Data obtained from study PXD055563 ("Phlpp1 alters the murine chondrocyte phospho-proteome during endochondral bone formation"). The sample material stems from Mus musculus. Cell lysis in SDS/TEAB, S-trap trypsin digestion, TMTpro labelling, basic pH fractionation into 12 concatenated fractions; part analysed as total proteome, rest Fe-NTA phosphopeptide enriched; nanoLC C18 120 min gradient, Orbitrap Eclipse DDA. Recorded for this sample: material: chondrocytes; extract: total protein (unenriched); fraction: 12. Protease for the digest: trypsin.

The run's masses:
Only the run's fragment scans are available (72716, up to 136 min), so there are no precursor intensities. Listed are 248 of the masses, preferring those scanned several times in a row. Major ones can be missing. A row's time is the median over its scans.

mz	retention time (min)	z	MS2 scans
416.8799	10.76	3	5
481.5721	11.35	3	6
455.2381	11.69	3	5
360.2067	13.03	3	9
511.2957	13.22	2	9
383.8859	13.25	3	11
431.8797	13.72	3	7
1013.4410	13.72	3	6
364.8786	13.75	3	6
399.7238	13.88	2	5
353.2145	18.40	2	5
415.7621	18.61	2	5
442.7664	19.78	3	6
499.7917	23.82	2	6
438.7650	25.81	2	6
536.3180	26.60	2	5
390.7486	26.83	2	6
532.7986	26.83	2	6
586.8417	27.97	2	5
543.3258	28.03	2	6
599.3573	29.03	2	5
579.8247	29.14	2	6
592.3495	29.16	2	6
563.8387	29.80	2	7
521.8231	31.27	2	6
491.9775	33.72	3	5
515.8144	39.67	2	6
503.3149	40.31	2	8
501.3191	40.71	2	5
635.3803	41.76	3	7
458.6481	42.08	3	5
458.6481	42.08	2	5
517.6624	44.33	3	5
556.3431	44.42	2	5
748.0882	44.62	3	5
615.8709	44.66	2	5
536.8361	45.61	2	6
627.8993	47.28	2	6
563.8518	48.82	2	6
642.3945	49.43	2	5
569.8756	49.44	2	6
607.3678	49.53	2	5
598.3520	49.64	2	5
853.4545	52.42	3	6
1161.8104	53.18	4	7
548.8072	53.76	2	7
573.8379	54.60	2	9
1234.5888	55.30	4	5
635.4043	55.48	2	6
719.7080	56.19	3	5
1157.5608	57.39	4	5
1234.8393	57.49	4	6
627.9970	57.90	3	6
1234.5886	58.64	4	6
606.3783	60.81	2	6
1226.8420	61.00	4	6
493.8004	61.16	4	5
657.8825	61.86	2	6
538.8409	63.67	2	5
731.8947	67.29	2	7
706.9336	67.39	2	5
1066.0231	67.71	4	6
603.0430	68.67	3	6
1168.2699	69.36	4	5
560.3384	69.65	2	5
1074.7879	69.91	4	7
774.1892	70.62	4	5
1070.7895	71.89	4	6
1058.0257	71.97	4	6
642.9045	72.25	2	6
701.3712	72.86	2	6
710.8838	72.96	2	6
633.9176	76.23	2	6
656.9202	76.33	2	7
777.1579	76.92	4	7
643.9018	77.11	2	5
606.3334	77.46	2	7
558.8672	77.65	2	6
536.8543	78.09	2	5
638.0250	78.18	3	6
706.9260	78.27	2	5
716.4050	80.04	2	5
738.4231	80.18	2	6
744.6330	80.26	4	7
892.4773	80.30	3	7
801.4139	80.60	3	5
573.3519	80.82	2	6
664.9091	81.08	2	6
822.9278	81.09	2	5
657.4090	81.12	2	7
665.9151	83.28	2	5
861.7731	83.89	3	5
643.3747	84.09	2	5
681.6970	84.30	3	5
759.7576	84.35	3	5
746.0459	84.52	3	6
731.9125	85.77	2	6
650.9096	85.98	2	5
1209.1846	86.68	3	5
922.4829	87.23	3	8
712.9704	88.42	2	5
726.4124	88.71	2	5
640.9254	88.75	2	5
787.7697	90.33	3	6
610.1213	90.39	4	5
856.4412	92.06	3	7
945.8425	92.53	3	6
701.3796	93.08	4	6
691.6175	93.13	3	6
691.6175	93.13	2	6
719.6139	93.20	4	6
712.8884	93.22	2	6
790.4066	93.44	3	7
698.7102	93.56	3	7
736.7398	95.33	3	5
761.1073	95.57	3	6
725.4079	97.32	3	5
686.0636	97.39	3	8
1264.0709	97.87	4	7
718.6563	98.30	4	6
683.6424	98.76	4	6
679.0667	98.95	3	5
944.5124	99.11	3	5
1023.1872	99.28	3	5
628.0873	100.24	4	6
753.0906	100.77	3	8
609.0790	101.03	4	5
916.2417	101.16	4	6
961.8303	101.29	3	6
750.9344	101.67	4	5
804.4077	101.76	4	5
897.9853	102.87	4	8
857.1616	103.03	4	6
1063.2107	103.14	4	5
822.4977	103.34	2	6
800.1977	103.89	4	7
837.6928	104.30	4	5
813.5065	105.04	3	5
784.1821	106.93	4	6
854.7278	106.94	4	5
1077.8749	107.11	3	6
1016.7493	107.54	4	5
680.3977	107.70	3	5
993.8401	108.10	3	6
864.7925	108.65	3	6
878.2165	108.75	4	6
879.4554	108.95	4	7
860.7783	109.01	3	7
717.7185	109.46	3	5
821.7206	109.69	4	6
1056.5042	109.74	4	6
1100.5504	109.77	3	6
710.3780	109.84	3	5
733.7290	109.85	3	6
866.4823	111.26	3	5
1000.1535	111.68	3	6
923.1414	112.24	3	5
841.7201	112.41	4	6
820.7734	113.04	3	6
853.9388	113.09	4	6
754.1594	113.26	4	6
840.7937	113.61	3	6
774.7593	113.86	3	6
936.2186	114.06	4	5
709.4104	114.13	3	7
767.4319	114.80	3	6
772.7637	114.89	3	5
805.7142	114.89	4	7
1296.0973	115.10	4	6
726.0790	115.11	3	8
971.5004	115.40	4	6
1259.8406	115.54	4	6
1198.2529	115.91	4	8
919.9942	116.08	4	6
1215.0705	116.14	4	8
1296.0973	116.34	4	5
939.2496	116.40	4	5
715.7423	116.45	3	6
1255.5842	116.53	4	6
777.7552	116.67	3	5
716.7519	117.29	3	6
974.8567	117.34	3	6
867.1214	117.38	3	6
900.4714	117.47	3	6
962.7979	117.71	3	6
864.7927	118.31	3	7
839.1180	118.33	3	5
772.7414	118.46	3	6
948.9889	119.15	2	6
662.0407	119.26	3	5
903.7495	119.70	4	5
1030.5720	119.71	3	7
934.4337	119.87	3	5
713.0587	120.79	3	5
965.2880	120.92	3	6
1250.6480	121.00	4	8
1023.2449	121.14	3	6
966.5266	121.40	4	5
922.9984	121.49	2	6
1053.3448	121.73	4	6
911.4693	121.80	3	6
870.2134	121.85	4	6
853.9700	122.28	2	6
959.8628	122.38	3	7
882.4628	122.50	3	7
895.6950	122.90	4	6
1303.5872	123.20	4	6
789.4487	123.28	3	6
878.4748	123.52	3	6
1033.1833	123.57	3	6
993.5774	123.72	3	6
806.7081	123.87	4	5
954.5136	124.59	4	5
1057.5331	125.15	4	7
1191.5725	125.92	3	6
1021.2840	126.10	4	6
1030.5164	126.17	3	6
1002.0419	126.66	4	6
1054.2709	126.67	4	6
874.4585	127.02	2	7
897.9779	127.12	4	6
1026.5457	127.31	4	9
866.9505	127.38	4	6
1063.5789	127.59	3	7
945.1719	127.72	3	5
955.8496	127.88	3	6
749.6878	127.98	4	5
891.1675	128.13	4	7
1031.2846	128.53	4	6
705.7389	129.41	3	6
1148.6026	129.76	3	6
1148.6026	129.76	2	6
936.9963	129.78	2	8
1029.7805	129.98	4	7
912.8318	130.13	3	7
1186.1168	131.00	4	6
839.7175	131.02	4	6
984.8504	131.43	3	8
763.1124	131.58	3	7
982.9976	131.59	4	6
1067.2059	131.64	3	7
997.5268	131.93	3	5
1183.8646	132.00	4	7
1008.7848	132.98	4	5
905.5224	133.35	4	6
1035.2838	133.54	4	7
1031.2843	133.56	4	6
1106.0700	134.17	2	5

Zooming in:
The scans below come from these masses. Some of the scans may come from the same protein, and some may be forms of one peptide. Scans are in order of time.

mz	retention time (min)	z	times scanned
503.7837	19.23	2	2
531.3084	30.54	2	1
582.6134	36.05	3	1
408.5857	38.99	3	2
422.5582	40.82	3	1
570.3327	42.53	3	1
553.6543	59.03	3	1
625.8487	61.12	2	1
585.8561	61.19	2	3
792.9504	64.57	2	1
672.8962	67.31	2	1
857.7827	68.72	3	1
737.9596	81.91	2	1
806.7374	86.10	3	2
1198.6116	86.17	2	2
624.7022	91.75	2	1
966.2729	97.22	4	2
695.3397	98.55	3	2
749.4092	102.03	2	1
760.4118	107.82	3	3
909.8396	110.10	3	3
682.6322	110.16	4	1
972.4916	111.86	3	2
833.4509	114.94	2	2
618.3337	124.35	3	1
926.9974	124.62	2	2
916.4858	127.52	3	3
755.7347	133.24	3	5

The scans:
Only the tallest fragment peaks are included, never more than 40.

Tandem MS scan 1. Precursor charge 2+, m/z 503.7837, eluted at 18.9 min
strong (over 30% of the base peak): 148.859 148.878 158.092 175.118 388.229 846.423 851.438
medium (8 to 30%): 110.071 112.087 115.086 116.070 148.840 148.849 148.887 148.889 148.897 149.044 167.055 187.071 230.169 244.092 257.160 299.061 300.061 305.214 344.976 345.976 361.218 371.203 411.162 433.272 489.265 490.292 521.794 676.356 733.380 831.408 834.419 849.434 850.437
Peptide candidates:
1. (+304.21)-QGEGGVR (very high, 99%)
Source protein: Zinc finger CCHC domain-containing protein 3 (Zcchc3, Q8BPK2)
Interpreted peaks:
y1 175.118
y4 388.229
y1-NH3 158.092
y2-NH3 257.160
b5 733.380
intact tag 305.214
b2 490.292
imm. R-NH3 112.087
int GEG 244.092
b1 433.272
y4-NH3 371.203
b4 676.356

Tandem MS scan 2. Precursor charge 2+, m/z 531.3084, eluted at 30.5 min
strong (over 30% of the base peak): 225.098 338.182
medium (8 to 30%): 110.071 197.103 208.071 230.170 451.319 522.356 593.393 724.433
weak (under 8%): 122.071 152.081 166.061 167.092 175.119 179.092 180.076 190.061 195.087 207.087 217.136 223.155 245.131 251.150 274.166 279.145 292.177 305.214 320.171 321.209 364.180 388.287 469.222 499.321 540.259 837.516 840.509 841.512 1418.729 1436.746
Peptide candidates:
1. SHIMAAK(+304.21) (very high, 99%)
Source protein: T-complex protein 1 subunit epsilon (Cct5, P80316)
Interpreted peaks:
b2 225.098
b3 338.182
y4 724.433
y1 451.319
y3 593.393
y2 522.356
a2 197.103
imm. H 110.071
y5 837.516
intact tag 305.214
b2-H2O 207.087
b3-H2O 320.171
int HI-CO 223.155
b4 469.222
int HI 251.150
int IM-CO 217.136
b5 540.259
int IM 245.131

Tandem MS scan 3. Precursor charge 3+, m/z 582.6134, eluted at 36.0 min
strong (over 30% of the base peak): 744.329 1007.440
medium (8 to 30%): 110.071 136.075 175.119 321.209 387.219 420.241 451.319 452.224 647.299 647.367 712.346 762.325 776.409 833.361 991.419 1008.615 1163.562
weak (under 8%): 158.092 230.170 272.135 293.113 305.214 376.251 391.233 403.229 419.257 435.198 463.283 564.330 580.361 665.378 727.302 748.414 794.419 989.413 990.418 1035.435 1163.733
Peptide candidates:
1. (+304.21)-NIDEHAN(+0.98)EDVER (very high, 99%)
Source protein: Ras-related protein Rab-10 (Rab10, P61027)
Interpreted peaks:
y1 175.119
b3 647.367
imm. H 110.071
b4 776.409
y7 833.361
y6 762.325
y5 647.299
y3 403.229
b1 419.257
intact tag 305.214
y1-NH3 158.092
a4 748.414

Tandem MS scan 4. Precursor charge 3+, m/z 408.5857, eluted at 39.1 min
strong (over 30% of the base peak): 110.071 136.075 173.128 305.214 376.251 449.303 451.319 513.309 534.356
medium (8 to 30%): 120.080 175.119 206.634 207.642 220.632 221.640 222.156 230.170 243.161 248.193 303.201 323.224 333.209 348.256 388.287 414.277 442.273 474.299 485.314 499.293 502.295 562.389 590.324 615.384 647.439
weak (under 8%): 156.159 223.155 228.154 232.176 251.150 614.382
Peptide candidates:
1. (+304.21)-LHVGAQVVP (very low, 25%)
Source protein: Small integral membrane protein 34 (Smim34, A0ABA7IW65), if the peptide is right
Interpreted peaks:
imm. H 110.071
y5 513.309
intact tag 305.214
y4 442.273

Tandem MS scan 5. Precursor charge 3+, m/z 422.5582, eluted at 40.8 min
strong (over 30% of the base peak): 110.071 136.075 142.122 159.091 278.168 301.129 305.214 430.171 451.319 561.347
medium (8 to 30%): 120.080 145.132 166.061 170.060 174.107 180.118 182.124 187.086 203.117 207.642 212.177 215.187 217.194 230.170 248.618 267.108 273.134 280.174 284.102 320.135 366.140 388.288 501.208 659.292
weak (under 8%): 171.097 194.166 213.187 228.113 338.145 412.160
Peptide candidates:
1. YHEAWQK(+304.21) (high, 95%)
Source protein: CTP synthase 1 (Ctps1, P70698)
Interpreted peaks:
y1 451.319
b2 301.129
imm. W 159.091
b3 430.171
imm. H 110.071
intact tag 305.214
imm. Y 136.075
b4 501.208
int HEA-H2O 320.135
a2 273.134
int HE 267.108
int HEA 338.145
b3-H2O 412.160

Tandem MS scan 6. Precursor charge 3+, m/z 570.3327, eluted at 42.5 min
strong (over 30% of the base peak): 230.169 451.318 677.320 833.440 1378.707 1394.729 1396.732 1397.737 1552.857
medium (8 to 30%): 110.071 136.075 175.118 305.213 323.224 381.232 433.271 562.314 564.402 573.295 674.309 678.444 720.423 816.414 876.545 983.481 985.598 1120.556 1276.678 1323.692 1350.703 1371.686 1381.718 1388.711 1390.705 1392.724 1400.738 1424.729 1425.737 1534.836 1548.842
Peptide candidates:
1. (+304.21)-QERDPTNIK(+304.21) (very high, 99%)
Source protein: Glyceraldehyde-3-phosphate dehydrogenase (Gapdh, P16858)
Interpreted peaks:
y1 451.318
b4 833.440
intact tag 305.213
b4-NH3 816.414
y5 876.545
b1 433.271
b7++ 573.295
b2 562.314
y2 564.402
y3 678.444

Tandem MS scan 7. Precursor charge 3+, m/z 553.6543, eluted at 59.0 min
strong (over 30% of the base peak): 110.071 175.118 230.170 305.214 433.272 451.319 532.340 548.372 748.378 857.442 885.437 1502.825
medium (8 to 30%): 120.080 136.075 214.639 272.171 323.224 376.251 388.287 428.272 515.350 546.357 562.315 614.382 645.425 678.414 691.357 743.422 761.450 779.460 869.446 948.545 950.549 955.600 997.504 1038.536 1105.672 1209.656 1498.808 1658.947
Peptide candidates:
1. (+304.21)-QVLQTELDRPR (very high, 99%)
Source protein: Microtubule cross-linking factor 2 (Mtcl2, E1U8D0)
Interpreted peaks:
b1 433.272
intact tag 305.214
b2 532.340
y1 175.118
precursor 1658.947
b3 645.425
y2 272.171
y3 428.272
y3++ 214.639
y7-NH3 869.446
y8-NH3 997.504
y10-NH3 1209.656

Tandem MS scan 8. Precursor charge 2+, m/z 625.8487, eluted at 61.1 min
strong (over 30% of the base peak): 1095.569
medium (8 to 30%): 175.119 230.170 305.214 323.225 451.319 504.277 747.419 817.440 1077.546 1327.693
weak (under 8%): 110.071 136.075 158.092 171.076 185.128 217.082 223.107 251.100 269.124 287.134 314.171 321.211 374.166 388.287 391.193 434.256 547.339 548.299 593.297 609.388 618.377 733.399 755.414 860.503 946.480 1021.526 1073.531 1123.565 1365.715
Peptide candidates:
1. (+304.21)-ELAEISER (very high, 99%)
Source protein: Solute carrier family 4 (anion exchanger), member 1, adaptor protein (Slc4a1ap, E9PX68)
Interpreted peaks:
y1 175.119
b4 747.419
y4 504.277
y7 817.440
intact tag 305.214
b3 618.377
b1 434.256
b2 547.339
y1-NH3 158.092
y3-NH3 374.166
int LAE 314.171
y3 391.193
y2-NH3 287.134
b5 860.503

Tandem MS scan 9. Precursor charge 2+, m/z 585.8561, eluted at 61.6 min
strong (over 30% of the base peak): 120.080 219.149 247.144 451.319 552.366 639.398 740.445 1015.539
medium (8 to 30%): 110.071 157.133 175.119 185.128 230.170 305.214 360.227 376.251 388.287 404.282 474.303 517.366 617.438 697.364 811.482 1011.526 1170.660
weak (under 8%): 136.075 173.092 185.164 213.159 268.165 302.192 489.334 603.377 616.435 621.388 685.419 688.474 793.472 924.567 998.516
Peptide candidates:
1. FVIATSTK(+304.21) (very high, 99%)
Source protein: Large ribosomal subunit protein eL6 (Rpl6, P47911)
Interpreted peaks:
a2 219.149
b2 247.144
imm. F 120.080
y1 451.319
y4 740.445
y3 639.398
y2 552.366
y5 811.482
intact tag 305.214
int IA 185.128
b3 360.227
int IA-CO 157.133
y5-H2O 793.472
int VI-CO 185.164
int AT 173.092
int VI 213.159
y6 924.567
y3-H2O 621.388

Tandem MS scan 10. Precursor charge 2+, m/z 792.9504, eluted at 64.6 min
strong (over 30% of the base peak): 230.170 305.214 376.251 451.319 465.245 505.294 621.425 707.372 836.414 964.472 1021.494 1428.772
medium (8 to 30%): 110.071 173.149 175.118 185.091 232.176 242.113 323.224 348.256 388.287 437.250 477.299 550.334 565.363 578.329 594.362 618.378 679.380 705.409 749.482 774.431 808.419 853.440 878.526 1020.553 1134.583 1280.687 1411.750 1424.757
Peptide candidates:
1. (+304.21)-C(+57.02)LEEQGLK(+304.21) (very high, 99%)
Source protein: CTP synthase 1 (Ctps1, P70698)
Interpreted peaks:
y1 451.319
intact tag 305.214
b1 465.245
b3 707.372
b4 836.414
y3 621.425
b6 1021.494
b5 964.472
b2 578.329
a1 437.250
a3 679.380
b7 1134.583
a2 550.334
a4 808.419
y4 749.482
y5 878.526

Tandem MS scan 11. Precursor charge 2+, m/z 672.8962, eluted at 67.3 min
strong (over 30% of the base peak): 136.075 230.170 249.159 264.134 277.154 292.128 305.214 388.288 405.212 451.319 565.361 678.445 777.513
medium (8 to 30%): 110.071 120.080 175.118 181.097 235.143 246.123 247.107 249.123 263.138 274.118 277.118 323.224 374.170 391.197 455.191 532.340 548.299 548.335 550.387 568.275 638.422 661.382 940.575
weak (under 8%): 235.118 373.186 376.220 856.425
Peptide candidates:
1. IYQYVINK(+304.21) (very high, 99%)
Source protein: CTP synthase 1 (Ctps1, P70698)
Interpreted peaks:
y1 451.319
y2 565.361
y3 678.445
int YQ 292.128
imm. Y 136.075
a2 249.159
b3 405.212
intact tag 305.214
b2 277.154
y4 777.513
int YQ-CO 264.134
int QYV 391.197
int YQY 455.191
int YV 263.138
y5 940.575
y2-NH3 548.335
int YV-CO 235.143
b4 568.275
int YVI 376.220

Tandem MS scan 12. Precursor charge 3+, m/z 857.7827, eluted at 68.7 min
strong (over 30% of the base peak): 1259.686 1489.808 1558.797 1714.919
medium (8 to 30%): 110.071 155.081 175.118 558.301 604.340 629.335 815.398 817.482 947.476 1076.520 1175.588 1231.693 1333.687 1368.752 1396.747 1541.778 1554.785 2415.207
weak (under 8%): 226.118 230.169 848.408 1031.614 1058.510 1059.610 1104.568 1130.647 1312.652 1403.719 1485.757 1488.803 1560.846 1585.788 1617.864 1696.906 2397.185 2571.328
Peptide candidates:
1. (+304.21)-LRQDLEAEHVEVEDTTLNR (very high, 99%)
Source protein: BolA-like protein 2 (Bola2, Q8BGS2)
Interpreted peaks:
b8 1259.686
a8 1231.693
y5 604.340
y9 1076.520
y10 1175.588
imm. H 110.071
b9 1396.747
y1 175.118
b4 817.482
y8 947.476
a9 1368.752
y11 1312.652
b7 1130.647
precursor 2571.328
y7 848.408
b6 1059.610
y9-H2O 1058.510
a6 1031.614

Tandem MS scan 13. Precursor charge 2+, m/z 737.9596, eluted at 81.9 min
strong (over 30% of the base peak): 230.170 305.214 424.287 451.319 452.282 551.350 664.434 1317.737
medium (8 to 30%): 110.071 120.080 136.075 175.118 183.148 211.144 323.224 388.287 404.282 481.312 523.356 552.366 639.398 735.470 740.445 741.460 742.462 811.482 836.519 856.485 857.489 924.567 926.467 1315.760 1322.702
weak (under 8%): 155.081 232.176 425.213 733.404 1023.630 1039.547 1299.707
Against scan 9, this peptide measures about 304.21 Da heavier. Shared peaks include scan 9's y1, y2, y3, y4, y5 and y6. Moved by the same mass: that scan's b2 to 551.350, b3 to 664.434.
Peptide candidates:
1. (+304.21)-FVIATSTK(+304.21) (very high, 99%)
Source protein: Large ribosomal subunit protein eL6 (Rpl6, P47911)
Interpreted peaks:
b1 452.282
b2 551.350
intact tag 305.214
y1 451.319
b3 664.434
a1 424.287
b4 735.470
y3 639.398
y4 740.445
y5 811.482
a2 523.356
y6 924.567
imm. F 120.080
y2 552.366
b5 836.519
y7 1023.630

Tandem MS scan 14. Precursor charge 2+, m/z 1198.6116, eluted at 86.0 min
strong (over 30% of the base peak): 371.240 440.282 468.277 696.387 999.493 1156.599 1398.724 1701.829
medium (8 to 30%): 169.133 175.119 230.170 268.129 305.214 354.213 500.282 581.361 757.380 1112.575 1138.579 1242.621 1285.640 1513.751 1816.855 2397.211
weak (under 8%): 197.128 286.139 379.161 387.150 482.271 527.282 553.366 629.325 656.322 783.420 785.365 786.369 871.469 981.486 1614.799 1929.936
Peptide candidates:
1. (+304.21)-YIDSTDLEPSTLQEEPVR (very high, 99%)
Source protein: CTP synthase 1 (Ctps1, P70698)
Interpreted peaks:
b1 468.277
y3 371.240
b6 999.493
b3 696.387
a1 440.282
y4 500.282
y1 175.119
y3-NH3 354.213
intact tag 305.214
b2 581.361
b7 1112.575
int PST-H2O 268.129
y10-NH3 1138.579
y6 757.380
int PV-CO 169.133
int PSTLQ 527.282
y5 629.325
b4 783.420
a2 553.366
int PV 197.128
int PSTLQE 656.322
int PST 286.139
int QEE 387.150
y4-H2O 482.271
b6-H2O 981.486

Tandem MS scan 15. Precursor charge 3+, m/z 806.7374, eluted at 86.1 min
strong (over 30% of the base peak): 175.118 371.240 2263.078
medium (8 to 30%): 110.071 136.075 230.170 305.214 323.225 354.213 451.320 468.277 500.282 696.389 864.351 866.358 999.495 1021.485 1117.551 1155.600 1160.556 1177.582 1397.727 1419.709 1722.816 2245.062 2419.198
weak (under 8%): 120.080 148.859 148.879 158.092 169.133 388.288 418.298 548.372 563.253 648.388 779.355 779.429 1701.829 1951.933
Peptide candidates:
1. (+304.21)-YIDSTDLEPSTLQEEPVR, carrying a sodium ion in place of a proton (+21.982 Da) at an undetermined site (low, 40%)
Source protein: CTP synthase 1 (Ctps1, P70698), if the peptide is right
Interpreted peaks:
y1 175.118
y3 371.240
y12 1419.709
y15 1722.816
intact tag 305.214
y10 1177.582
b1 468.277
b3 696.389
y4 500.282
b6 999.495
imm. Y 136.075
y3-NH3 354.213
y10-NH3 1160.556
y1-NH3 158.092

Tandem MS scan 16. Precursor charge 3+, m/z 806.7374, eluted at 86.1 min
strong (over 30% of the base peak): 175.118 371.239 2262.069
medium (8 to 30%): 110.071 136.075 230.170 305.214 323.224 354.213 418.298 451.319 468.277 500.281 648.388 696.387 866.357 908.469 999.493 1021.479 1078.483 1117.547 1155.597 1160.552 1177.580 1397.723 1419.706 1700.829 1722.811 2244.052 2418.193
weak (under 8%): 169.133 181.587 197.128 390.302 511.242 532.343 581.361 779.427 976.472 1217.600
Peptide candidates:
1. (+304.21)-YIDSTDLEPSTLQEEPVR with a sodium ion in place of a proton (+21.982 Da) (unlocalised) (low, 40%)
Source protein: CTP synthase 1 (Ctps1, P70698), if the peptide is right
Interpreted peaks:
y1 175.118
y3 371.239
precursor 2418.193
y15 1722.811
intact tag 305.214
y12 1397.723
y10 1155.597
b3 696.387
b6 1021.479
y3-NH3 354.213
b1 468.277
y4 500.281
imm. Y 136.075
b2 581.361

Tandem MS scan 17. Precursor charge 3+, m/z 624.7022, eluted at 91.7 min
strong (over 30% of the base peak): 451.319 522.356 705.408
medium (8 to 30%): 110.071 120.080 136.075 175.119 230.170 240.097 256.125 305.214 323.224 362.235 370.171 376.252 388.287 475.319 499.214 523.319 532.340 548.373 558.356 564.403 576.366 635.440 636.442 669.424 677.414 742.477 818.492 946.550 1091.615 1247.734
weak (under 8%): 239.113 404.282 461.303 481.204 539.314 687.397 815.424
Peptide candidates:
1. (+304.21)-GLTELQQQFAK(+304.21) as its M+1 isotope (very high, 99%)
Source protein: Microtubule cross-linking factor 2 (Mtcl2, E1U8D0)
Interpreted peaks:
y1 451.319
b4 705.408
y2 522.356
y3 669.424
b5 818.492
intact tag 305.214
imm. F 120.080
b3 576.366
b6 946.550
a3 548.373
b2 475.319
b3-H2O 558.356
b1 362.235
a4 677.414
b4-H2O 687.397

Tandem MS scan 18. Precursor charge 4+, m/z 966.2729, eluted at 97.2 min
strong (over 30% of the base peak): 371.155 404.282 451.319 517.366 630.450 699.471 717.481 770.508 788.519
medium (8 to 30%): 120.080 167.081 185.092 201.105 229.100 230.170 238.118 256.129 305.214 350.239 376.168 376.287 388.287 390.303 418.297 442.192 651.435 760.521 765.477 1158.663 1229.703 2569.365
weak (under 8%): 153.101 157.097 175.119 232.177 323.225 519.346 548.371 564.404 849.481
Peptide candidates:
1. (+304.21)-VIISAPSADAPMFVM(+15.99)GVNHEK(+304.21)YDNSLK(+304.21) (low, 45%)
2. (+304.21)-VIISAPSADAPM(+15.99)FVMGVNHEK(+304.21)YDNSLK(+304.21) (low, 40%)
These differ only in where the modification sits.
Source protein: Glyceraldehyde-3-phosphate dehydrogenase (Gapdh, P16858)
Interpreted peaks (top candidate):
b2 517.366
b1 404.282
b5 788.519
b3 630.450
int PSAD 371.155
b4 717.481
b5-H2O 770.508
b4-H2O 699.471
y1 451.319
intact tag 305.214
b10 1229.703
int PM 229.100
a1 376.287
y4 765.477
b9 1158.663
int PMF 376.168
a5 760.521
int PS 185.092
int SAP-H2O 238.118
int PM-CO 201.105
int PSADA 442.192
imm. F 120.080
y17-CH4SO 2569.365
int PS-H2O 167.081
int SAP 256.129
y3 651.435
int GV 157.097
y2 564.404

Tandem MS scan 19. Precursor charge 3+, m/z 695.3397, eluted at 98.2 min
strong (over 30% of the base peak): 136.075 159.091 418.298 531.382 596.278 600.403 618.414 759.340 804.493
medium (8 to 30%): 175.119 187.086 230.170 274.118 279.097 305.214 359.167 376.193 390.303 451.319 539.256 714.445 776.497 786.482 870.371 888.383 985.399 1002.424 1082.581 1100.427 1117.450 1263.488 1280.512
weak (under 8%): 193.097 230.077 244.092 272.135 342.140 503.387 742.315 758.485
Peptide candidates:
1. (+304.21)-LISWYDNEYGYSNR (very high, 99%)
Source protein: Glyceraldehyde-3-phosphate dehydrogenase (Gapdh, P16858)
Interpreted peaks:
imm. Y 136.075
b1 418.298
b3 618.414
y5 596.278
y6 759.340
b2 531.382
imm. W 159.091
b3-H2O 600.403
b4 804.493
y8 1002.424
b4-H2O 786.482
y9 1117.450
a1 390.303
a4 776.497
b6 1082.581
y3 376.193
y7 888.383
y1 175.119
intact tag 305.214
y9-NH3 1100.427
y4 539.256
y7-H2O 870.371
y8-NH3 985.399
y10-NH3 1263.488
y3-NH3 359.167
y10 1280.512
int SW 274.118
int YD 279.097
y2-NH3 272.135
a2 503.387
y6-NH3 742.315
int NE 244.092
int DN 230.077

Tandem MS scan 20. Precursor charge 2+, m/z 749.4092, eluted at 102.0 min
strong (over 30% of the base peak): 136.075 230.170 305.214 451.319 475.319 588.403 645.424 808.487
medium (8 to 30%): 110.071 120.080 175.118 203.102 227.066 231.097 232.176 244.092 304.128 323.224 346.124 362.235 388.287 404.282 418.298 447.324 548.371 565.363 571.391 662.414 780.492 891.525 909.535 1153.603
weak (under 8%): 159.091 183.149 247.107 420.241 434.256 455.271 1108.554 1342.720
Peptide candidates:
1. (+304.21)-GILGYTEDQVV (very high, 99%)
Source protein: Glyceraldehyde-3-phosphate dehydrogenase (Gapdh, P16858)
Interpreted peaks:
b4 645.424
imm. Y 136.075
b2 475.319
b3 588.403
b5 808.487
intact tag 305.214
b1 362.235
a5 780.492
int TE 231.097
a2 447.324
int DQ 244.092
b6 909.535
int TE-CO 203.102
int TED 346.124
b8 1153.603
b6-H2O 891.525

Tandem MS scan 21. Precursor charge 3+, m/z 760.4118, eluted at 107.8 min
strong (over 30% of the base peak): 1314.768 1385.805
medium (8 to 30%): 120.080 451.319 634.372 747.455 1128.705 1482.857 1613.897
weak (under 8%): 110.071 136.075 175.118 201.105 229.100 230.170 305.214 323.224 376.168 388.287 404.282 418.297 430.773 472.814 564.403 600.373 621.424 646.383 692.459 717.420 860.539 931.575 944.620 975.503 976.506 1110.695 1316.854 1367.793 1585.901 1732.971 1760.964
Peptide candidates:
1. (+304.21)-RVIISAPSADAPMFVMGVN (high, 90%)
Source protein: Glyceraldehyde-3-phosphate dehydrogenase (Gapdh, P16858)
Interpreted peaks:
b11 1385.805
b10 1314.768
b13 1613.897
b12 1482.857
imm. F 120.080
b8 1128.705
intact tag 305.214
a13 1585.901
b14 1760.964
int PM 229.100
b6++ 472.814
b6 944.620
a14 1732.971
b9++ 600.373
b11-H2O 1367.793
int PM-CO 201.105
int PMF 376.168
b8-H2O 1110.695

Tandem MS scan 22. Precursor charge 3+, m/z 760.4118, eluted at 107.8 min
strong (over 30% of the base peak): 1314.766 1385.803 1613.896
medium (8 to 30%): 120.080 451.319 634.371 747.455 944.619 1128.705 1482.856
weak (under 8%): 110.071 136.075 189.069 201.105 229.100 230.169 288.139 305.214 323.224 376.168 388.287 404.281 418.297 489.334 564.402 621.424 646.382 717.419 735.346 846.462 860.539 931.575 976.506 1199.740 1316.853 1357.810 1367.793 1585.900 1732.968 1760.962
Same precursor as scan 21 and at about the same time. Shared peaks include scan 21's b6, b8, b10, b11, b12, b13 and b14.
Peptide candidates:
1. (+304.21)-RVIISAPSADAPMFVMGVN (high, 90%)
Source protein: Glyceraldehyde-3-phosphate dehydrogenase (Gapdh, P16858)
Interpreted peaks:
b11 1385.803
b10 1314.766
b13 1613.896
b12 1482.856
imm. F 120.080
b6 944.619
b8 1128.705
b9 1199.740
intact tag 305.214
int PM 229.100
b14 1760.962
b11-H2O 1367.793
a14 1732.968
int PM-CO 201.105
int VMG 288.139
a13 1585.900
int MG 189.069
a11 1357.810
int PMF 376.168

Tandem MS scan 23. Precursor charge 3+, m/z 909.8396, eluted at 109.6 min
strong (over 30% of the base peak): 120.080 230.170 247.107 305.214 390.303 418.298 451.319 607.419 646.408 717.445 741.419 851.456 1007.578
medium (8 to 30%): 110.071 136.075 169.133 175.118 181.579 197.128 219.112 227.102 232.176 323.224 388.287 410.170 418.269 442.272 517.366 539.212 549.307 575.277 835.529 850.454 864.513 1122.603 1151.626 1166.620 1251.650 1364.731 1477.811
Peptide candidates:
1. (+304.21)-IVEAFGTEVLLEN(+0.98)GDIDRK(+304.21) (very high, 99%)
Source protein: Dephospho-CoA kinase domain-containing protein (Dcakd, Q8BHC4)
Interpreted peaks:
y6 1007.578
b1 418.298
y1 451.319
intact tag 305.214
b4 717.445
b3 646.408
imm. F 120.080
y2 607.419
a1 390.303
y7 1122.603
y4 835.529
b2 517.366
b5 864.513
b8 1151.626
y9 1364.731
int AF 219.112
y8 1251.650
y4++ 418.269
y10 1477.811

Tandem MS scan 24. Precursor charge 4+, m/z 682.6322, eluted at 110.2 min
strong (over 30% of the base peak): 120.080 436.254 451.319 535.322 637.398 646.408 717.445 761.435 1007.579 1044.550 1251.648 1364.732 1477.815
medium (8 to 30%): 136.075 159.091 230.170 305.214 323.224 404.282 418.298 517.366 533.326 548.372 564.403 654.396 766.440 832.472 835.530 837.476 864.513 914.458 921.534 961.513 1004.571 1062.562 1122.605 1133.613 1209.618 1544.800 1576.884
Same neutral mass as scan 23, in a different charge state. Recurring here: that scan's b5, y1, y4, y6, y7, y8, y9 and y10.
Peptide candidates:
1. (+304.21)-IVEAFGTEVLLEN(+0.98)GDIDRK(+304.21) (very high, 99%)
Source protein: Dephospho-CoA kinase domain-containing protein (Dcakd, Q8BHC4)
Interpreted peaks:
y1 451.319
imm. F 120.080
b4 717.445
b3 646.408
y9 1364.732
y6 1007.579
y10 1477.815
y8 1251.648
y7 1122.605
intact tag 305.214
b1 418.298
b8-H2O 1133.613
b2 517.366
b5 864.513
b7-H2O 1004.571
y11 1576.884
y4 835.530
b6 921.534

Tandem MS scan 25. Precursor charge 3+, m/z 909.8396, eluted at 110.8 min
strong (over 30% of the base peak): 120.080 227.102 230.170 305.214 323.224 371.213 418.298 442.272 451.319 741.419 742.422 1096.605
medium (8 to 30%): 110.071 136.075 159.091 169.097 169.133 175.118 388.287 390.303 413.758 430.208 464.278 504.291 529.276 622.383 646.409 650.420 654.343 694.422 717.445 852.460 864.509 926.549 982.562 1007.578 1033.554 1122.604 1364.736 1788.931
The same precursor as scan 23. Shared peaks include that scan's b1, b3, b4, b5, y1, y6, y7 and y9.
Peptide candidates:
1. (+304.21)-IVEAFGTEVLLEN(+0.98)GDIDRK(+304.21) (high, 90%)
Source protein: Dephospho-CoA kinase domain-containing protein (Dcakd, Q8BHC4)
Interpreted peaks:
y1 451.319
intact tag 305.214
b1 418.298
imm. F 120.080
y6 1007.578
b4 717.445
y6++ 504.291
a1 390.303
b3 646.409
y7 1122.604
y9 1364.736
b5 864.509

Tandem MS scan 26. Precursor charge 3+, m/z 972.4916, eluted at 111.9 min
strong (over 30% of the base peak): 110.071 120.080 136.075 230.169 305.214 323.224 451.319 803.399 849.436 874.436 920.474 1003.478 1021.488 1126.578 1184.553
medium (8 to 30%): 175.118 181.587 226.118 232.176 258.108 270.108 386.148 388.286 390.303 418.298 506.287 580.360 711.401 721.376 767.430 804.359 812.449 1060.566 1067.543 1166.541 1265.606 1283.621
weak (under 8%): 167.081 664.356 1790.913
Peptide candidates:
1. (+304.21)-W(+15.99)GEAGAEYVVESTGVFTTMEK(+304.21) (very low, 35%)
Source protein: Glyceraldehyde-3-phosphate dehydrogenase (Gapdh, P16858), if the peptide is right
Interpreted peaks:
b7-H2O 1003.478
imm. Y 136.075
y1 451.319
b7 1021.488
intact tag 305.214
b6-H2O 874.436
b5-H2O 803.399
imm. F 120.080
b8 1184.553
b8-H2O 1166.541
y2 580.360
y3 711.401
b9 1283.621
y17-H2O++ 1067.543
y4 812.449
y6 1060.566
b9-H2O 1265.606
int GEA 258.108

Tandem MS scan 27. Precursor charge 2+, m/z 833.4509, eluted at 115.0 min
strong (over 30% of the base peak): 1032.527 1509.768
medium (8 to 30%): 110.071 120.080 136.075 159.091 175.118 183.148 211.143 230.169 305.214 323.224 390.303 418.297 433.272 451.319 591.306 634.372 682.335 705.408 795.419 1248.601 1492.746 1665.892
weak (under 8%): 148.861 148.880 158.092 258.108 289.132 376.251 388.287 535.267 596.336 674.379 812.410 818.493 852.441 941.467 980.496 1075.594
Peptide candidates:
1. (+304.21)-ITDAIQEWVMR (very high, 99%)
Source protein: CTP synthase 1 (Ctps1, P70698)
Interpreted peaks:
y8 1032.527
y1 175.118
precursor 1665.892
intact tag 305.214
y4 591.306
b1 418.297
b4 705.408
b3 634.372
imm. W 159.091
y10 1248.601
a1 390.303
b5 818.493
y2-NH3 289.132
b7 1075.594
y1-NH3 158.092

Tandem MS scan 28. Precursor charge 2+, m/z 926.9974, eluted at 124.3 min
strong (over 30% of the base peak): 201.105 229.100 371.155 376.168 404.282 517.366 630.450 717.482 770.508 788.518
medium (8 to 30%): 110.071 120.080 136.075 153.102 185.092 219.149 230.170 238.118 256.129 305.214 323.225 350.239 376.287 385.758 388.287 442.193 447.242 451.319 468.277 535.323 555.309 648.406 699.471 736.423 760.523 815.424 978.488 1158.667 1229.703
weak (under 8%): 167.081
Peptide candidates:
1. (+304.21)-VIISAPSADAPMFVM (very high, 99%)
Source protein: Glyceraldehyde-3-phosphate dehydrogenase (Gapdh, P16858)
Interpreted peaks:
b5 788.518
b2 517.366
int PSAD 371.155
int PM 229.100
b4 717.482
b1 404.282
b5-H2O 770.508
b3 630.450
int PM-CO 201.105
int PMF 376.168
intact tag 305.214
b4-H2O 699.471
b9 1158.667
imm. F 120.080
b10 1229.703
a1 376.287
int PSADA 442.193
a5 760.523
int PS 185.092
int SAP-H2O 238.118
int SAP 256.129
int PS-H2O 167.081

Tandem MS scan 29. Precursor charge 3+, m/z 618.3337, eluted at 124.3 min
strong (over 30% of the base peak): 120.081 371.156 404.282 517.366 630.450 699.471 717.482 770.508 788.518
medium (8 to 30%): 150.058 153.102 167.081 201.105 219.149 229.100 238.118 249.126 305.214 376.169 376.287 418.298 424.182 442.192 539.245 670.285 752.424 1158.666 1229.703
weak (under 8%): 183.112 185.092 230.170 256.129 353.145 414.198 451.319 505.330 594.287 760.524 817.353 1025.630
The same neutral mass as scan 28, at another charge and at about the same time. Shared peaks include that scan's b1, b2, b3, b4, b5, b9 and b10.
Peptide candidates:
1. (+304.21)-VIISAPSADAPMFVM (very high, 99%)
Source protein: Glyceraldehyde-3-phosphate dehydrogenase (Gapdh, P16858)
Interpreted peaks:
b2 517.366
b5 788.518
b1 404.282
b4-H2O 699.471
b5-H2O 770.508
imm. F 120.081
b3 630.450
int PSAD 371.156
b4 717.482
int PSADA 442.192
int PM 229.100
y1 150.058
b10 1229.703
int PM-CO 201.105
int PMF 376.169
y2 249.126
a1 376.287
b9 1158.666
int PSADAP 539.245
intact tag 305.214
int SAP-H2O 238.118
int PS-H2O 167.081
int PS 185.092
a5 760.524
b8-H2O 1025.630
int SAP 256.129

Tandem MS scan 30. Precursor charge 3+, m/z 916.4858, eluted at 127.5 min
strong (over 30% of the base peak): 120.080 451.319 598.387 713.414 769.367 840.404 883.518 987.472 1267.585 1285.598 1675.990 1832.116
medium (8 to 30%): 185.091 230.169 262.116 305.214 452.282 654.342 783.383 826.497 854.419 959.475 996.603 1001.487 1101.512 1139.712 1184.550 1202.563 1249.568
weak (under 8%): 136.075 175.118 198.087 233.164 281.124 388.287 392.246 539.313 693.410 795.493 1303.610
Peptide candidates:
1. (+304.21)-FSDDAFNTTFISTIGIDFK(+304.21) (very high, 98%)
Source protein: Ras-related protein Rab-10 (Rab10, P61027)
Interpreted peaks:
b5 840.404
imm. F 120.080
b6 987.472
y1 451.319
y5 883.518
y2 598.387
b4 769.367
b9-H2O 1285.598
y3 713.414
b8-H2O 1184.550
b8 1202.563
b7 1101.512
intact tag 305.214
y4 826.497
int FN 262.116
b3 654.342
a6 959.475
b1 452.282
y6 996.603
b9 1303.610
b2 539.313

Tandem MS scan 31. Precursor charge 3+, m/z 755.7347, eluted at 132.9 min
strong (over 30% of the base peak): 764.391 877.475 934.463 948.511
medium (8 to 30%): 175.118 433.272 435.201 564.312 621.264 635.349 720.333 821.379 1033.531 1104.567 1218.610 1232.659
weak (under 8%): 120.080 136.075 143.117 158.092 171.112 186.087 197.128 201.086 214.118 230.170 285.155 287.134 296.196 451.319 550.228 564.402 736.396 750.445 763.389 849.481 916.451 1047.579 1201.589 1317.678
Peptide candidates:
1. (+304.21)-QMAEIAVNAVLTVADMER (very high, 99%)
Source protein: T-complex protein 1 subunit epsilon (Cct5, P80316)
Interpreted peaks:
b4 764.391
b6 948.511
b5 877.475
y8 934.463
y7 821.379
b9 1232.659
b3 635.349
y3 435.201
y9 1033.531
y11 1218.610
b2 564.312
y6 720.333
b1 433.272
y1 175.118
y5 621.264
y10 1104.567
b7 1047.579
int AVN 285.155
y4 550.228
y12 1317.678
a5 849.481
int VN 214.118
y11-NH3 1201.589
int NA 186.087
a4 736.396
y1-NH3 158.092
int AV 171.112
y8-H2O 916.451
y2-NH3 287.134
int AV-CO 143.117
int AE 201.086

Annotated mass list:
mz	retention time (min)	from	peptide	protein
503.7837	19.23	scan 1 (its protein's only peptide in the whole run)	(+304.21)-QGEGGVR	Zcchc3 (rests on one peptide)
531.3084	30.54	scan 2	SHIMAAK(+304.21)	Cct5
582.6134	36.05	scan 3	(+304.21)-NIDEHAN(+0.98)EDVER	Rab10
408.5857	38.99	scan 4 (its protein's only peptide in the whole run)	(+304.21)-LHVGAQVVP (only a guess)	Smim34, if the peptide is right (rests on one peptide)
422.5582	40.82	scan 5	YHEAWQK(+304.21)	Ctps1
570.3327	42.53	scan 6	(+304.21)-QERDPTNIK(+304.21)	Gapdh
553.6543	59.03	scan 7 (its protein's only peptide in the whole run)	(+304.21)-QVLQTELDRPR	Mtcl2 (rests on one peptide)
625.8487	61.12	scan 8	(+304.21)-ELAEISER	Slc4a1ap
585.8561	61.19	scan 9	FVIATSTK(+304.21)	Rpl6
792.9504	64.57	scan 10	(+304.21)-C(+57.02)LEEQGLK(+304.21)	Ctps1
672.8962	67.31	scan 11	IYQYVINK(+304.21)	Ctps1
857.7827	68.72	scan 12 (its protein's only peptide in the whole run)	(+304.21)-LRQDLEAEHVEVEDTTLNR	Bola2 (rests on one peptide)
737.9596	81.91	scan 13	(+304.21)-FVIATSTK(+304.21)	Rpl6
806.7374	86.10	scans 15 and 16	(+304.21)-YIDSTDLEPSTLQEEPVR + a sodium ion in place of a proton (+21.982 Da) (site open) (only a guess)	Ctps1, if the peptide is right
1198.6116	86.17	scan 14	(+304.21)-YIDSTDLEPSTLQEEPVR	Ctps1
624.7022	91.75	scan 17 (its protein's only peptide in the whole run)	(+304.21)-GLTELQQQFAK(+304.21) as its M+1 isotope	Mtcl2 (rests on one peptide)
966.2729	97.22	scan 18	(+304.21)-VIISAPSADAPMFVM(+15.99)GVNHEK(+304.21)YDNSLK(+304.21) (site uncertain)	Gapdh
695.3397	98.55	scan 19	(+304.21)-LISWYDNEYGYSNR	Gapdh
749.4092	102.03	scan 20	(+304.21)-GILGYTEDQVV	Gapdh
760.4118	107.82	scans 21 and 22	(+304.21)-RVIISAPSADAPMFVMGVN	Gapdh
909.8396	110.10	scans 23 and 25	(+304.21)-IVEAFGTEVLLEN(+0.98)GDIDRK(+304.21)	Dcakd
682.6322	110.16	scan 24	(+304.21)-IVEAFGTEVLLEN(+0.98)GDIDRK(+304.21)	Dcakd
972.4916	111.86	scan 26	(+304.21)-W(+15.99)GEAGAEYVVESTGVFTTMEK(+304.21) (only a guess)	Gapdh, if the peptide is right
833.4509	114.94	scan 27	(+304.21)-ITDAIQEWVMR	Ctps1
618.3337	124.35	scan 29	(+304.21)-VIISAPSADAPMFVM	Gapdh
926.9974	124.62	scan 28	(+304.21)-VIISAPSADAPMFVM	Gapdh
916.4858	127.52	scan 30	(+304.21)-FSDDAFNTTFISTIGIDFK(+304.21)	Rab10
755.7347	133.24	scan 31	(+304.21)-QMAEIAVNAVLTVADMER	Cct5

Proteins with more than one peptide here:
- Scans 2 and 31: 2 peptides of T-complex protein 1 subunit epsilon (Cct5, P80316). These scans cover residues 36-42 and 184-201 of its 541 residues.
- Scans 3 and 30: 2 peptides of Ras-related protein Rab-10 (Rab10, P61027). These scans cover residues 29-47 and 106-117 of its 200 residues.
- Scans 5, 10, 11, 14 and 27: 5 peptides of CTP synthase 1 (Ctps1, P70698). These scans cover residues 93-100, 117-127, 336-360 and 491-498 of its 591 residues. Scans 15 and 16 may belong here too.
- Scans 6, 18, 19, 20, 21, 22, 28 and 29: 6 peptides of Glyceraldehyde-3-phosphate dehydrogenase (Gapdh, P16858). These scans cover residues 76-84, 116-143, 270-280 and 308-321 of its 333 residues. Scan 26 may belong here too.
- Scans 7 and 17: 2 peptides of Microtubule cross-linking factor 2 (Mtcl2, E1U8D0). These scans cover residues 344-354 and 997-1007 of its 1654 residues.